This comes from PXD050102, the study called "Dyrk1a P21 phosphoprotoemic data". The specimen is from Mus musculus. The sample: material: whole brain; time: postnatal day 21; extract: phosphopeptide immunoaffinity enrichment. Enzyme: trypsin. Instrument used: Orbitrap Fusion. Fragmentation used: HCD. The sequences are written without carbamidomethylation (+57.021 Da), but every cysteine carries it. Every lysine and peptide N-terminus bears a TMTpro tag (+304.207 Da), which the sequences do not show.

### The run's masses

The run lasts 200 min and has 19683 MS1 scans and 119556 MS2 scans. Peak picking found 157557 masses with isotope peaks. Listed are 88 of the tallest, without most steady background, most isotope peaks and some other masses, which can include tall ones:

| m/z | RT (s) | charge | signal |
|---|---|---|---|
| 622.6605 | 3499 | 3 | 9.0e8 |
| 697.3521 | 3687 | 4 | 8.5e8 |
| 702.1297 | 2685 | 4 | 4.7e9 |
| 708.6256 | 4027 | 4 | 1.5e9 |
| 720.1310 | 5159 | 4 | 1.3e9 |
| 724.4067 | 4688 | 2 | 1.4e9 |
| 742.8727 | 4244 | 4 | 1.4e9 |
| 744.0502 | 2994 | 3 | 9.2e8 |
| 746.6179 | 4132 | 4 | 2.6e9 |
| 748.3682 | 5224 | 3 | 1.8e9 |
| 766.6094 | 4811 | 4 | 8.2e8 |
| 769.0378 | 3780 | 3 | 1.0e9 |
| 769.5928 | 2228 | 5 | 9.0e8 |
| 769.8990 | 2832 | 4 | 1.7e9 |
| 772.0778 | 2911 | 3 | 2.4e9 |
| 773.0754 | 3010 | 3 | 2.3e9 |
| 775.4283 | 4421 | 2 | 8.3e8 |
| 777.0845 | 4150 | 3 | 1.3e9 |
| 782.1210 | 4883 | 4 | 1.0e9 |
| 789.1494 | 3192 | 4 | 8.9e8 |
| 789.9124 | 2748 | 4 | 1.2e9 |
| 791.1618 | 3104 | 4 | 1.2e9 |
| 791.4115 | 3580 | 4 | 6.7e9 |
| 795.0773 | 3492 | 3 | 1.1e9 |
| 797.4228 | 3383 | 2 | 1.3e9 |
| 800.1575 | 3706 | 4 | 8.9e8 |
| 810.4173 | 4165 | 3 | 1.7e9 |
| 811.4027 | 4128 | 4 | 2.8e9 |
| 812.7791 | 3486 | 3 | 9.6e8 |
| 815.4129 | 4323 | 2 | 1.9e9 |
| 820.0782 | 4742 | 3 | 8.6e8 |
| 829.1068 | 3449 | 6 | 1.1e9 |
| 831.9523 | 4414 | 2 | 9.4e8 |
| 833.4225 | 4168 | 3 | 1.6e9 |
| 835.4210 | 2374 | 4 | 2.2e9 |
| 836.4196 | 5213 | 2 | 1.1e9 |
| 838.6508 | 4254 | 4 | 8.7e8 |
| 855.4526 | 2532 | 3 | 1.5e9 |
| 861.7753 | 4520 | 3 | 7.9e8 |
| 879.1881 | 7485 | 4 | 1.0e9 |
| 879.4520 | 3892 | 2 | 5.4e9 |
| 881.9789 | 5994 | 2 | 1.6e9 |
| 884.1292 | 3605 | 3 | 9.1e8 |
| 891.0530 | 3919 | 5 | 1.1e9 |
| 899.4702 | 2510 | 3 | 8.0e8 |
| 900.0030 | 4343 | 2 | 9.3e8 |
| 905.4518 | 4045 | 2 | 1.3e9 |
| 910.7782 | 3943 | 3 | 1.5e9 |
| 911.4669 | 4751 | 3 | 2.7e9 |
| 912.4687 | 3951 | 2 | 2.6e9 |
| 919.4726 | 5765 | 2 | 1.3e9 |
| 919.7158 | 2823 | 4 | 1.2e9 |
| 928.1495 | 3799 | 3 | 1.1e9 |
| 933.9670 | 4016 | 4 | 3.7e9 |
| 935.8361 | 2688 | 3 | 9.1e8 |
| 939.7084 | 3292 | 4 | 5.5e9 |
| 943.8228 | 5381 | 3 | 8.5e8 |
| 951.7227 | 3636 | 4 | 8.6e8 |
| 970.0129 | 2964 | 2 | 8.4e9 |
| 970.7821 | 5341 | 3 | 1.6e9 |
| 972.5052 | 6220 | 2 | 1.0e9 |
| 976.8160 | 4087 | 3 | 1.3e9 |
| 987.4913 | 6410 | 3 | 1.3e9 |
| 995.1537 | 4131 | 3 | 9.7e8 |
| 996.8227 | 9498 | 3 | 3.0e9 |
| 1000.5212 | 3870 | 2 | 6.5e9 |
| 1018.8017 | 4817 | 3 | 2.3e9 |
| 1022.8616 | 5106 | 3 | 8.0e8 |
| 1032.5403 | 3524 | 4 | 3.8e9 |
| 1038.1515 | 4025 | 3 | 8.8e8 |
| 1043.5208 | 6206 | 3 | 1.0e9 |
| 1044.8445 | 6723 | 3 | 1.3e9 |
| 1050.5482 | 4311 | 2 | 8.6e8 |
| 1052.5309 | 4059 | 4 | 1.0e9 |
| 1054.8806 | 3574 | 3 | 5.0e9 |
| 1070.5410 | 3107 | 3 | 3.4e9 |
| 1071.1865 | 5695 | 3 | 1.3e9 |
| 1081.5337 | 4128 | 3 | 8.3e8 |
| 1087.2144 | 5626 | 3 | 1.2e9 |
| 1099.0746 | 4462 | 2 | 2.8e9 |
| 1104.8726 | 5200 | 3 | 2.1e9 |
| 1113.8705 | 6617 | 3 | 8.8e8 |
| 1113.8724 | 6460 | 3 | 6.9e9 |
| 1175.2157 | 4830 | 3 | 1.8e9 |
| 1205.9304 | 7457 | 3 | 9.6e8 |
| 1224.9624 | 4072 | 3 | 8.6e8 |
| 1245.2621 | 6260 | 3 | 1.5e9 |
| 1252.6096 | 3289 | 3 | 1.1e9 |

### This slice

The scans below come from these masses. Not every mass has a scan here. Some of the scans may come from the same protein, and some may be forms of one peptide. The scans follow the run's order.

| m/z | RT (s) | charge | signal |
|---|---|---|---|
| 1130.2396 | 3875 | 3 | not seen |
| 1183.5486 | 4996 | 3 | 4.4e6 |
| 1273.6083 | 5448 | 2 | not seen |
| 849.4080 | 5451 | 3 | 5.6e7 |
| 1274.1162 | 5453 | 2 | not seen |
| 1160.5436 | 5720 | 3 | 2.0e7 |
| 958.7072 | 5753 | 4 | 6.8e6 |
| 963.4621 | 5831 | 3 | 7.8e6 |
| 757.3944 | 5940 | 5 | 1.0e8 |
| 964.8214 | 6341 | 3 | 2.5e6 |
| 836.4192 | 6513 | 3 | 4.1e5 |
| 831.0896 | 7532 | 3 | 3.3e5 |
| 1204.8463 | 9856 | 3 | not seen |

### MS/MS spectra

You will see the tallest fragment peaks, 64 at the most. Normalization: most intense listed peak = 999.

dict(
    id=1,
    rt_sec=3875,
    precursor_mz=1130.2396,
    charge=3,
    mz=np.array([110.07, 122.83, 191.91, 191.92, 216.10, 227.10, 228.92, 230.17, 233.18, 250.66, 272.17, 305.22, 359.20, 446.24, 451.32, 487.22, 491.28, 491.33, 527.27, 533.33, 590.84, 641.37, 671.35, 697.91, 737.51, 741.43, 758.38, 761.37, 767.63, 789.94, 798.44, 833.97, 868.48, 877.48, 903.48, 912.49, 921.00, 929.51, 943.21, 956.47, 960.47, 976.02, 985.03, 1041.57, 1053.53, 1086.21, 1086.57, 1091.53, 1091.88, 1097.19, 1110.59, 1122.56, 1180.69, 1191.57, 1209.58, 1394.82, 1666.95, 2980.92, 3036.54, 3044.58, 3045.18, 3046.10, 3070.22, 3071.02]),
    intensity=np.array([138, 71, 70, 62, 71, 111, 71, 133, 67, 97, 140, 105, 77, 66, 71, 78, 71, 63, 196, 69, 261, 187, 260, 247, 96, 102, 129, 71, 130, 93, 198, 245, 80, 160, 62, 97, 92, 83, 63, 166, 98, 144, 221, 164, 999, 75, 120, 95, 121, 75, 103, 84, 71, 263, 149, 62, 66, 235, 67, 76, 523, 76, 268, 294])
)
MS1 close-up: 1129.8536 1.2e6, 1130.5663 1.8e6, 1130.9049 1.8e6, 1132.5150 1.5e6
Proposed sequence: KQAEDTISNASSQLSS[Phospho]PPTSPQSSPR 98%
Source protein: Rap guanine nucleotide exchange factor 2 (Rapgef2, Q8CHG7)
Fragment matches: 272.17 -> y2 | 359.20 -> y3 | 446.24 -> y4 | 671.35 -> y6 | 758.38 -> y7 | 956.47 -> y9 | 1053.53 -> y10 | 527.27 -> y10++ | 737.51 -> b1 | 533.33 -> b4++ | 1180.69 -> b5 | 590.84 -> b5++ | 641.37 -> b6++ | 1394.82 -> b7 | 697.91 -> b7++ | 741.43 -> b8++ | 798.44 -> b9++ | 833.97 -> b10++ | 877.48 -> b11++ | 921.00 -> b12++ | 985.03 -> b13++ | 1041.57 -> b14++ | 1122.56 -> y11-H3PO4 | 1209.58 -> y12-H3PO4 | 789.94 -> b9-NH3++ | 868.48 -> b11-H2O++ | 912.49 -> b12-NH3++ | 976.02 -> b13-H2O++ | 216.10 -> SQ internal | 305.22 -> cleaved tag

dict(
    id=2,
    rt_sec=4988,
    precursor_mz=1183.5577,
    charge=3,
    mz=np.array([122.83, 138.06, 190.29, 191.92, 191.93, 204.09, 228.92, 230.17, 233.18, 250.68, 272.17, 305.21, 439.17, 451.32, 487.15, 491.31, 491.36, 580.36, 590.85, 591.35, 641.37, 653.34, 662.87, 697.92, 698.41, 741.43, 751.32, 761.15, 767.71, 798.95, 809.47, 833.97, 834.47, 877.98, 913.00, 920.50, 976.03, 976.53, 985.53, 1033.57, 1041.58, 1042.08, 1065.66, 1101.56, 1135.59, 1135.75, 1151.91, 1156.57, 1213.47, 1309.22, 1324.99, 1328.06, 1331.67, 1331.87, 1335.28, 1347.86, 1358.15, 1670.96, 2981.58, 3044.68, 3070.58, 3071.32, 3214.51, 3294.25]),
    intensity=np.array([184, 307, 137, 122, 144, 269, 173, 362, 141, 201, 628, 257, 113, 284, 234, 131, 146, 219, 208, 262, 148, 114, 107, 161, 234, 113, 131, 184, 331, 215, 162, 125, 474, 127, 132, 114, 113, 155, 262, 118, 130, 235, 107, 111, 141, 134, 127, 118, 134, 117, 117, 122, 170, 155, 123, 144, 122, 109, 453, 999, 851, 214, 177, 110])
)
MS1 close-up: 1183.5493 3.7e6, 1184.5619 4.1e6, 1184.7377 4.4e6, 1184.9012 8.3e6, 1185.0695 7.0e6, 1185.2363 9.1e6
Compared with scan 1, this peptide measures about 159.95 Da heavier. The peaks in common include scan 1's b5++, b6++, b7++, b8++, b10++, b14++ and y2. Shifted by that mass: scan 1's y10 to 1213.47.
Proposed sequence: KQAEDTISNASSQLSS[Phospho]PPTS[Phospho]PQSS[Phospho]PR 50%; alternatively KQAEDTISNAS[Phospho]SQLSSPPTS[Phospho]PQSS[Phospho]PR 10%; alternatively KQAEDTISNASS[Phospho]QLSSPPTS[Phospho]PQSS[Phospho]PR 10%; alternatively KQAEDTISNASSQLS[Phospho]SPPTS[Phospho]PQSS[Phospho]PR 10%; alternatively something else 20%
Localization is not certain.
Source protein: Rap guanine nucleotide exchange factor 2 (Rapgef2, Q8CHG7), if the peptide is right
Fragment matches (first sequence): 272.17 -> y2 | 439.17 -> y3 | 751.32 -> y6 | 1213.47 -> y10 | 1065.66 -> b4 | 590.85 -> b5++ | 641.37 -> b6++ | 697.92 -> b7++ | 741.43 -> b8++ | 833.97 -> b10++ | 1041.58 -> b14++ | 653.34 -> y6-H3PO4 | 976.03 -> b13-H2O++ | 976.53 -> b13-NH3++ | 305.21 -> cleaved tag | 591.35 -> b5++ isotope | 698.41 -> b7++ isotope | 1042.08 -> b14++ isotope

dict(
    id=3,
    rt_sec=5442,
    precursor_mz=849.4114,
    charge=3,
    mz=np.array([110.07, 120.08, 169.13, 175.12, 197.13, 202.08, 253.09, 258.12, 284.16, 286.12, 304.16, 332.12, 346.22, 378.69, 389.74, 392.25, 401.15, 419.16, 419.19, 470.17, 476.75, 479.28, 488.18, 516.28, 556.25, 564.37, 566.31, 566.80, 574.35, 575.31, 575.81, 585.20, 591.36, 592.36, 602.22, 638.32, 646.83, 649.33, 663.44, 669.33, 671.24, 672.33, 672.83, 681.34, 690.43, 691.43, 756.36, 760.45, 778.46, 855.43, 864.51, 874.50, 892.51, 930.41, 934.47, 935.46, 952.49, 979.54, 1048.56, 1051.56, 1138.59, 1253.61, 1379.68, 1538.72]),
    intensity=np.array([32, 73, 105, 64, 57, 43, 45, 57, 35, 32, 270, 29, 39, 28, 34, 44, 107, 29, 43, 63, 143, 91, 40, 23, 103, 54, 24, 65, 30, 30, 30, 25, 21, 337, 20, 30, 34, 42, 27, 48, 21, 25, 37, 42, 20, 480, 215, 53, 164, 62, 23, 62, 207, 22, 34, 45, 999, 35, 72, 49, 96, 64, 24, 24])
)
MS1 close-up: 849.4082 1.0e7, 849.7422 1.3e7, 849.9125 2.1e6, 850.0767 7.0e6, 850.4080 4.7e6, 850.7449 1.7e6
Proposed sequence: SSIVSNSS[Phospho]FDSVPVSLHDER 95%
Source protein: Rap guanine nucleotide exchange factor 2 (Rapgef2, Q8CHG7)
Fragment matches: 175.12 -> y1 | 304.16 -> y2 | 419.19 -> y3 | 556.25 -> y4 | 669.33 -> y5 | 756.36 -> y6 | 378.69 -> y6++ | 855.43 -> y7 | 952.49 -> y8 | 476.75 -> y8++ | 1051.56 -> y9 | 1138.59 -> y10 | 1253.61 -> y11 | 392.25 -> b1 | 479.28 -> b2 | 592.36 -> b3 | 691.43 -> b4 | 778.46 -> b5 | 892.51 -> b6 | 979.54 -> b7 | 934.47 -> y8-H2O | 935.46 -> y8-NH3 | 574.35 -> b3-H2O | 760.45 -> b5-H2O | 874.50 -> b6-H2O | 1048.56 -> b8-H3PO4 | 564.37 -> a3 | 663.44 -> a4 | 864.51 -> a6 | 169.13 -> VP-CO internal | 197.13 -> VP internal | 202.08 -> SN internal | 253.09 -> HD internal | 284.16 -> SVP internal | 649.33 -> PVSLHD internal | 110.07 -> immonium H | 120.08 -> immonium F

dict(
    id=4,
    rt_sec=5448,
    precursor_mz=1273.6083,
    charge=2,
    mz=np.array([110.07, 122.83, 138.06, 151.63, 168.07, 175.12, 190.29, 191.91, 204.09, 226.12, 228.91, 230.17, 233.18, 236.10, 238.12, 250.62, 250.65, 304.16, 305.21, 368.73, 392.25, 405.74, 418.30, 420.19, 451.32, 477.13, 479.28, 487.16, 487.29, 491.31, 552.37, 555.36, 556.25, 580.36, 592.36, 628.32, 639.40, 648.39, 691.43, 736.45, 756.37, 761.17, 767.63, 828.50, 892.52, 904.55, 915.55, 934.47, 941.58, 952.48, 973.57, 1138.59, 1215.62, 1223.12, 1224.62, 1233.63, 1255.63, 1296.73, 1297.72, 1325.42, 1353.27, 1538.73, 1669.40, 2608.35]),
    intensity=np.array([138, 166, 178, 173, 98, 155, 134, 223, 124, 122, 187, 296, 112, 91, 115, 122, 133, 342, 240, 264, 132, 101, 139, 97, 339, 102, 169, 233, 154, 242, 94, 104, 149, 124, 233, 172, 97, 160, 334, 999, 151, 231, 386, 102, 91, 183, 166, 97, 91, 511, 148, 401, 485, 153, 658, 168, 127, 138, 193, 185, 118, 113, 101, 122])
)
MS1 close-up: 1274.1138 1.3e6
Proposed sequence: SSIVSNS[Phospho]SFDSVPVSLHDER 40%; alternatively SSIVSNSS[Phospho]FDSVPVSLHDER 35%; alternatively SSIVS[Phospho]NSSFDSVPVSLHDER 25%
Localization is not certain.
Source protein: Rap guanine nucleotide exchange factor 2 (Rapgef2, Q8CHG7)
Fragment matches (first sequence): 175.12 -> y1 | 304.16 -> y2 | 556.25 -> y4 | 756.37 -> y6 | 952.48 -> y8 | 1138.59 -> y10 | 392.25 -> b1 | 479.28 -> b2 | 592.36 -> b3 | 691.43 -> b4 | 934.47 -> y8-H2O | 1224.62 -> precursor-H3PO4++ | 110.07 -> immonium H | 305.21 -> cleaved tag

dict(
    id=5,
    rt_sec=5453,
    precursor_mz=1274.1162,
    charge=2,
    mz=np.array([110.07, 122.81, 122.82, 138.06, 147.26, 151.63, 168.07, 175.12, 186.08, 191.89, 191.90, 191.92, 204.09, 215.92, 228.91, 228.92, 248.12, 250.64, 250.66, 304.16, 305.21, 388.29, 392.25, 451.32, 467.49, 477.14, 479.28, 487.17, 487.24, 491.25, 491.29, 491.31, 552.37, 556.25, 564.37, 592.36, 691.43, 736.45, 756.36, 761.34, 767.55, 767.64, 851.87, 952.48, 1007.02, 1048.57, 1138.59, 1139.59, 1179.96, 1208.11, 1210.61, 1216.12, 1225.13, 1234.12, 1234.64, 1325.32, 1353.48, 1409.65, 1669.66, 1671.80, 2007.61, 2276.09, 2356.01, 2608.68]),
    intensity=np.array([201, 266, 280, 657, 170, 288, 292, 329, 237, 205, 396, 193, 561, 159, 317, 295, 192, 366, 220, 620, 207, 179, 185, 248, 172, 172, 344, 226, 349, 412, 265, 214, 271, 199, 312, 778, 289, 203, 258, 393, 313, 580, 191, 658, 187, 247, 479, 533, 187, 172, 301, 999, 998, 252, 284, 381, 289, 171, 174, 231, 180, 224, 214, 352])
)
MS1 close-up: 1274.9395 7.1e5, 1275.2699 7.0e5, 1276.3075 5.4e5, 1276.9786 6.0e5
Proposed sequence: SSIVS[Phospho]NSSFDSVPVSLHDER at M+1 75%; alternatively SSIVSNSS[Phospho]FDSVPVSLHDER at M+1 15%; alternatively SSIVSNS[Phospho]SFDSVPVSLHDER at M+1 5%
Localization is not certain.
Source protein: Rap guanine nucleotide exchange factor 2 (Rapgef2, Q8CHG7)
Fragment matches (first sequence): 175.12 -> y1 | 304.16 -> y2 | 556.25 -> y4 | 756.36 -> y6 | 952.48 -> y8 | 1138.59 -> y10 | 392.25 -> b1 | 479.28 -> b2 | 592.36 -> b3 | 691.43 -> b4 | 1048.57 -> b8-H3PO4 | 564.37 -> a3 | 110.07 -> immonium H | 305.21 -> cleaved tag | 1139.59 -> y10 isotope

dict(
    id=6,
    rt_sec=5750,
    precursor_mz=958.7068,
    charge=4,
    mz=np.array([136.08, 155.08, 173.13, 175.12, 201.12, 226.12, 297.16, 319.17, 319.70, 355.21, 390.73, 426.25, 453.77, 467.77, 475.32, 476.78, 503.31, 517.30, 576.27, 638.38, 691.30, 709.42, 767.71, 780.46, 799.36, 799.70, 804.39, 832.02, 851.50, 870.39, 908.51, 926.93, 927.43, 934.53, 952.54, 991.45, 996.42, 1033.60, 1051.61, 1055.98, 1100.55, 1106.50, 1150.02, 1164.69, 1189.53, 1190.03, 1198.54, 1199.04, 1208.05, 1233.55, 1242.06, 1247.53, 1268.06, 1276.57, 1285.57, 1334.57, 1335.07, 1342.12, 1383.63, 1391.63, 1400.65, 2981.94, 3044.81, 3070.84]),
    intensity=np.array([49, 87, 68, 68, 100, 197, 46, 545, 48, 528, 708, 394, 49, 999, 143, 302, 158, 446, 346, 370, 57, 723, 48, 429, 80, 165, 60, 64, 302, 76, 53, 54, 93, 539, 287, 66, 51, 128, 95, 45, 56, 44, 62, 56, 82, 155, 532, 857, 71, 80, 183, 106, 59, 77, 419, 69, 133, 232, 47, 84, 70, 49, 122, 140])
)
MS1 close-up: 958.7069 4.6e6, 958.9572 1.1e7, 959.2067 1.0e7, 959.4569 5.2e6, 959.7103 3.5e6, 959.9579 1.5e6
Proposed sequence: GLYAAATVISSPSTEELS[Phospho]HDQGDRASLDAADSGR 50%; alternatively GLYAAATVISSPSTEELSHDQGDRAS[Phospho]LDAADSGR 45%
Localization is not certain.
Source protein: Rap guanine nucleotide exchange factor 2 (Rapgef2, Q8CHG7)
Fragment matches (first sequence): 175.12 -> y1 | 319.17 -> y3 | 576.27 -> y6 | 691.30 -> y7 | 804.39 -> y8 | 1247.53 -> y23++ | 832.02 -> y23+++ | 1334.57 -> y25++ | 799.36 -> y31++++ | 475.32 -> b2 | 638.38 -> b3 | 709.42 -> b4 | 780.46 -> b5 | 851.50 -> b6 | 952.54 -> b7 | 1051.61 -> b8 | 1164.69 -> b9 | 1100.55 -> y11-H2O | 1400.65 -> y14-H2O | 870.39 -> y17-H3PO4++ | 926.93 -> y18-H3PO4++ | 991.45 -> y19-H3PO4++ | 1055.98 -> y20-H3PO4++ | 1106.50 -> y21-H3PO4++ | 1150.02 -> y22-H3PO4++ | 1198.54 -> y23-H3PO4++ | 1242.06 -> y24-H3PO4++ | 1285.57 -> y25-H3PO4++ | 1342.12 -> y26-H3PO4++ | 934.53 -> b7-H2O | 1033.60 -> b8-H2O | 173.13 -> TV-CO internal | 201.12 -> TV internal | 136.08 -> immonium Y | 927.43 -> y18-H3PO4++ isotope | 1199.04 -> y23-H3PO4++ isotope | 1335.07 -> y25++ isotope

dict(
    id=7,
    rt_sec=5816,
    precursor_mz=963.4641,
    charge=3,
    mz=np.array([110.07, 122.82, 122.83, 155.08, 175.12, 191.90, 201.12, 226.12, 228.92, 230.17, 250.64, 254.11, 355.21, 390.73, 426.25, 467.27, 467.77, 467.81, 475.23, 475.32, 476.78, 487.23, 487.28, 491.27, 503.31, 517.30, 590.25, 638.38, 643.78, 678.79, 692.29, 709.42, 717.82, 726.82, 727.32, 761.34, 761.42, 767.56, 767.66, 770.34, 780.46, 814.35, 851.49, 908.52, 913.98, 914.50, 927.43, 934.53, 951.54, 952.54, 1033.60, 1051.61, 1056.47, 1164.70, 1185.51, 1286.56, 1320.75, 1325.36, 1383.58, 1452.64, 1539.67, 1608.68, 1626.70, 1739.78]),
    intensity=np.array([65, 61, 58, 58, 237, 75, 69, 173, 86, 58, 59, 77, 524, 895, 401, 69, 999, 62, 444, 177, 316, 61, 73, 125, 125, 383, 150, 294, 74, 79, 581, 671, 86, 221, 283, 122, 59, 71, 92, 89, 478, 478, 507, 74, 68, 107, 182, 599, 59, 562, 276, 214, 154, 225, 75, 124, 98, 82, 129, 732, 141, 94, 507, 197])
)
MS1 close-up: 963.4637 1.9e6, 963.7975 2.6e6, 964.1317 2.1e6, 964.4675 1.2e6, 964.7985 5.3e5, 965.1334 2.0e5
Proposed sequence: GLYAAATVISSPS[Phospho]TEELSHDQGDR 95%
Source protein: Rap guanine nucleotide exchange factor 2 (Rapgef2, Q8CHG7)
Fragment matches: 175.12 -> y1 | 475.23 -> y4 | 590.25 -> y5 | 727.32 -> y6 | 814.35 -> y7 | 927.43 -> y8 | 1056.47 -> y9 | 1185.51 -> y10 | 1286.56 -> y11 | 643.78 -> y11++ | 475.32 -> b2 | 638.38 -> b3 | 709.42 -> b4 | 780.46 -> b5 | 851.49 -> b6 | 952.54 -> b7 | 1051.61 -> b8 | 1164.70 -> b9 | 1452.64 -> y13-H3PO4 | 726.82 -> y13-H3PO4++ | 1539.67 -> y14-H3PO4 | 770.34 -> y14-H3PO4++ | 1626.70 -> y15-H3PO4 | 1739.78 -> y16-H3PO4 | 934.53 -> b7-H2O | 1033.60 -> b8-H2O | 1320.75 -> b11-H2O | 201.12 -> TV internal | 110.07 -> immonium H

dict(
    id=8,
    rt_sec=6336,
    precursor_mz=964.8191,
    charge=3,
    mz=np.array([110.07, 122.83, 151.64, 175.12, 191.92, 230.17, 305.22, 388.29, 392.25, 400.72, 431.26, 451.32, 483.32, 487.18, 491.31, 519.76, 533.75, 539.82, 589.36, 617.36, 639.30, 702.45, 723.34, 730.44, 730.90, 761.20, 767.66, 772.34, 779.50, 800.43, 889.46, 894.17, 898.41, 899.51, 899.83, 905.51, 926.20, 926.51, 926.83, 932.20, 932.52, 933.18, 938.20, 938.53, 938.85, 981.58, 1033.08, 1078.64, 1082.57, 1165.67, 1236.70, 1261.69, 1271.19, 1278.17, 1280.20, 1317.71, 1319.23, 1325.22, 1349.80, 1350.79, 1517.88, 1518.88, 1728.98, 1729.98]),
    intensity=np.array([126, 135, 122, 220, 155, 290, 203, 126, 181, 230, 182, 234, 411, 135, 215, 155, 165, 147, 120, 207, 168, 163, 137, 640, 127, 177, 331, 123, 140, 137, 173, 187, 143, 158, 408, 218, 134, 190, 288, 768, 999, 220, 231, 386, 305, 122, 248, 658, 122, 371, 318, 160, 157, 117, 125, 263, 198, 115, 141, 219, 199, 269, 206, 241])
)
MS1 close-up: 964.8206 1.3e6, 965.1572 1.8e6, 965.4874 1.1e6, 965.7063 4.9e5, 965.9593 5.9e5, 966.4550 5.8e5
Proposed sequence: GS[Phospho]GRSS[Phospho]PAPNPALASPGPAQLQLVR 60%; alternatively GS[Phospho]GRS[Phospho]SPAPNPALASPGPAQLQLVR 15%; alternatively GSGRS[Phospho]S[Phospho]PAPNPALASPGPAQLQLVR 15%
Localization is not certain.
Source protein: KN motif and ankyrin repeat domain-containing protein 3 (Kank3, Q9Z1P7)
Fragment matches (first sequence): 175.12 -> y1 | 981.58 -> y9 | 1078.64 -> y10 | 539.82 -> y10++ | 1165.67 -> y11 | 1236.70 -> y12 | 1349.80 -> y13 | 1517.88 -> y15 | 1728.98 -> y17 | 772.34 -> b12++ | 431.26 -> b2-H3PO4 | 898.41 -> b6-H3PO4 | 533.75 -> b8-H3PO4++ | 639.30 -> b10-H3PO4++ | 723.34 -> b12-H3PO4++ | 305.22 -> cleaved tag | 1350.79 -> y13 isotope | 1518.88 -> y15 isotope | 1729.98 -> y17 isotope

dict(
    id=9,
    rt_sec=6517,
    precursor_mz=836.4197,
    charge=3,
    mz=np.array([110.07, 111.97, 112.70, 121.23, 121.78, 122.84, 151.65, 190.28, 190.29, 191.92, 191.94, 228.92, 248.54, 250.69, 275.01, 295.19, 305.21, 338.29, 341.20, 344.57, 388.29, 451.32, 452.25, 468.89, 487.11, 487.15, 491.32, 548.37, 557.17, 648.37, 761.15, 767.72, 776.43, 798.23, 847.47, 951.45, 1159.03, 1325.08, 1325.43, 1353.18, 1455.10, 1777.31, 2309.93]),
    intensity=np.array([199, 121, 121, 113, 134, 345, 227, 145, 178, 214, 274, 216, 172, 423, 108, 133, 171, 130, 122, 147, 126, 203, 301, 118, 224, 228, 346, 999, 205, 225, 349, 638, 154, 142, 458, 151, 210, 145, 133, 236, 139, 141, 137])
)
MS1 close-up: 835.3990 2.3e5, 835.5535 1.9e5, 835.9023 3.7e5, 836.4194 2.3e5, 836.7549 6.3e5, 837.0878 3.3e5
Proposed sequence: M[Oxidation]PVQASS[Phospho]CEEVLDLPK 55%; alternatively M[Oxidation]PVQAS[Phospho]SCEEVLDLPK 35%
Localization is not certain.
Source protein: Choline O-acetyltransferase (Chat, Q8BQV2)
Fragment matches (first sequence): 451.32 -> y1 | 548.37 -> y2 | 452.25 -> b1 | 648.37 -> b3 | 776.43 -> b4 | 847.47 -> b5 | 305.21 -> cleaved tag

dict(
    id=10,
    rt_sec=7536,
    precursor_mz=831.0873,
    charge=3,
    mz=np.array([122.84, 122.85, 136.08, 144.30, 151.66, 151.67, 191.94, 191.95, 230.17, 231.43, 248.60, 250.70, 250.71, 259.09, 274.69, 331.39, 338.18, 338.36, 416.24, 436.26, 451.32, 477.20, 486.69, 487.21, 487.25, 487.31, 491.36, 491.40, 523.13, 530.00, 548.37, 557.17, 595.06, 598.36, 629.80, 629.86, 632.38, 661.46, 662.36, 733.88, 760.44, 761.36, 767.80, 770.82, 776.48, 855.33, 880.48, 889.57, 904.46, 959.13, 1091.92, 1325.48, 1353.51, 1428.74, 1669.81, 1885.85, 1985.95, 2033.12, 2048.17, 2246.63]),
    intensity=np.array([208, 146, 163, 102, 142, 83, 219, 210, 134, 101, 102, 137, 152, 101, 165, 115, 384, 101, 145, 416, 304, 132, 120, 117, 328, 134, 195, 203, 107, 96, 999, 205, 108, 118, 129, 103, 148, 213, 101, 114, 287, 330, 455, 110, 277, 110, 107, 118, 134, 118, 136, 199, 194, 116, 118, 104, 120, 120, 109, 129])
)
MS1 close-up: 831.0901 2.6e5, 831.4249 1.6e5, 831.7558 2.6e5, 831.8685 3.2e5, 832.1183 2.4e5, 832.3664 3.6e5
Proposed sequence: MPVQAS[Phospho]SCEEVLDLPK 55%; alternatively MPVQASS[Phospho]CEEVLDLPK 45%
Localization is not certain.
Source protein: Choline O-acetyltransferase (Chat, Q8BQV2)
Fragment matches (first sequence): 451.32 -> y1 | 548.37 -> y2 | 274.69 -> y2++ | 661.46 -> y3 | 776.48 -> y4 | 889.57 -> y5 | 436.26 -> b1 | 632.38 -> b3 | 760.44 -> b4

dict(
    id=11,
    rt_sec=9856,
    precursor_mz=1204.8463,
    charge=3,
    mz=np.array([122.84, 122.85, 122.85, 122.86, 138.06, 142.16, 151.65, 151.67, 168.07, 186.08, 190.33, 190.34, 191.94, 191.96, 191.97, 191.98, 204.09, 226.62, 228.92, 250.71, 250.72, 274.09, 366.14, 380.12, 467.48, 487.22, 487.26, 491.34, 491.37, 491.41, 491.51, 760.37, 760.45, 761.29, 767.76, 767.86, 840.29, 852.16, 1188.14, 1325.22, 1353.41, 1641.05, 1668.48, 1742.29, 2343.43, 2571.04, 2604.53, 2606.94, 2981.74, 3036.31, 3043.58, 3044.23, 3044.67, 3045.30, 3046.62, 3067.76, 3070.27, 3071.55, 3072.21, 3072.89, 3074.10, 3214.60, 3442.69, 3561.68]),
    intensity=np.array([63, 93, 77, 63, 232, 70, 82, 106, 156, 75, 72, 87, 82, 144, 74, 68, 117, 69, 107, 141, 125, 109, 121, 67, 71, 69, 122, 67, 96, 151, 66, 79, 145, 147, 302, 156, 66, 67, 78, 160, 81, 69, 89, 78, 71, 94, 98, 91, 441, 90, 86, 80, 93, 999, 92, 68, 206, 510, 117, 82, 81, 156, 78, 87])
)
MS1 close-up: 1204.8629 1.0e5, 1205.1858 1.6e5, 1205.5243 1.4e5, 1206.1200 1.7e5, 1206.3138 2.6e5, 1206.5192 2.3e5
Proposed sequence: none found

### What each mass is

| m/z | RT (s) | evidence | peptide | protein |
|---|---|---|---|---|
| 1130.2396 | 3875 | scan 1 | KQAEDTISNASSQLSS[Phospho]PPTSPQSSPR | Rapgef2 |
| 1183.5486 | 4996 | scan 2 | KQAEDTISNASSQLSS[Phospho]PPTS[Phospho]PQSS[Phospho]PR (uncertain) | Rapgef2, if the peptide is right |
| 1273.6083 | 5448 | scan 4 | SSIVSNS[Phospho]SFDSVPVSLHDER (site uncertain) | Rapgef2 |
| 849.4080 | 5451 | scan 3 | SSIVSNSS[Phospho]FDSVPVSLHDER | Rapgef2 |
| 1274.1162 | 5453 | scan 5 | SSIVS[Phospho]NSSFDSVPVSLHDER at M+1 (site uncertain) | Rapgef2 |
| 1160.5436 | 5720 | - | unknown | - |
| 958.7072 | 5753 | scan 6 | GLYAAATVISSPSTEELS[Phospho]HDQGDRASLDAADSGR (site uncertain) | Rapgef2 |
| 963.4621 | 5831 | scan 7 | GLYAAATVISSPS[Phospho]TEELSHDQGDR | Rapgef2 |
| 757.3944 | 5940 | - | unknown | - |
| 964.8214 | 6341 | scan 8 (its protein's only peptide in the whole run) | GS[Phospho]GRSS[Phospho]PAPNPALASPGPAQLQLVR (site uncertain) | Kank3 (rests on one peptide) |
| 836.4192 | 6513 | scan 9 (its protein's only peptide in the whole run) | M[Oxidation]PVQASS[Phospho]CEEVLDLPK (site uncertain) | Chat (rests on one peptide) |
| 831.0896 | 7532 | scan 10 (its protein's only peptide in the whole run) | MPVQAS[Phospho]SCEEVLDLPK (site uncertain) | Chat (rests on one peptide) |
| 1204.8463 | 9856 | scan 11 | unknown | - |

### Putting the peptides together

- Scans 1, 3, 4, 5, 6 and 7: 4 peptides of Rap guanine nucleotide exchange factor 2 (Rapgef2, Q8CHG7). These scans cover residues 1100-1125, 1151-1170 and 1212-1245 of its 1496 residues. Scan 2 may belong here too.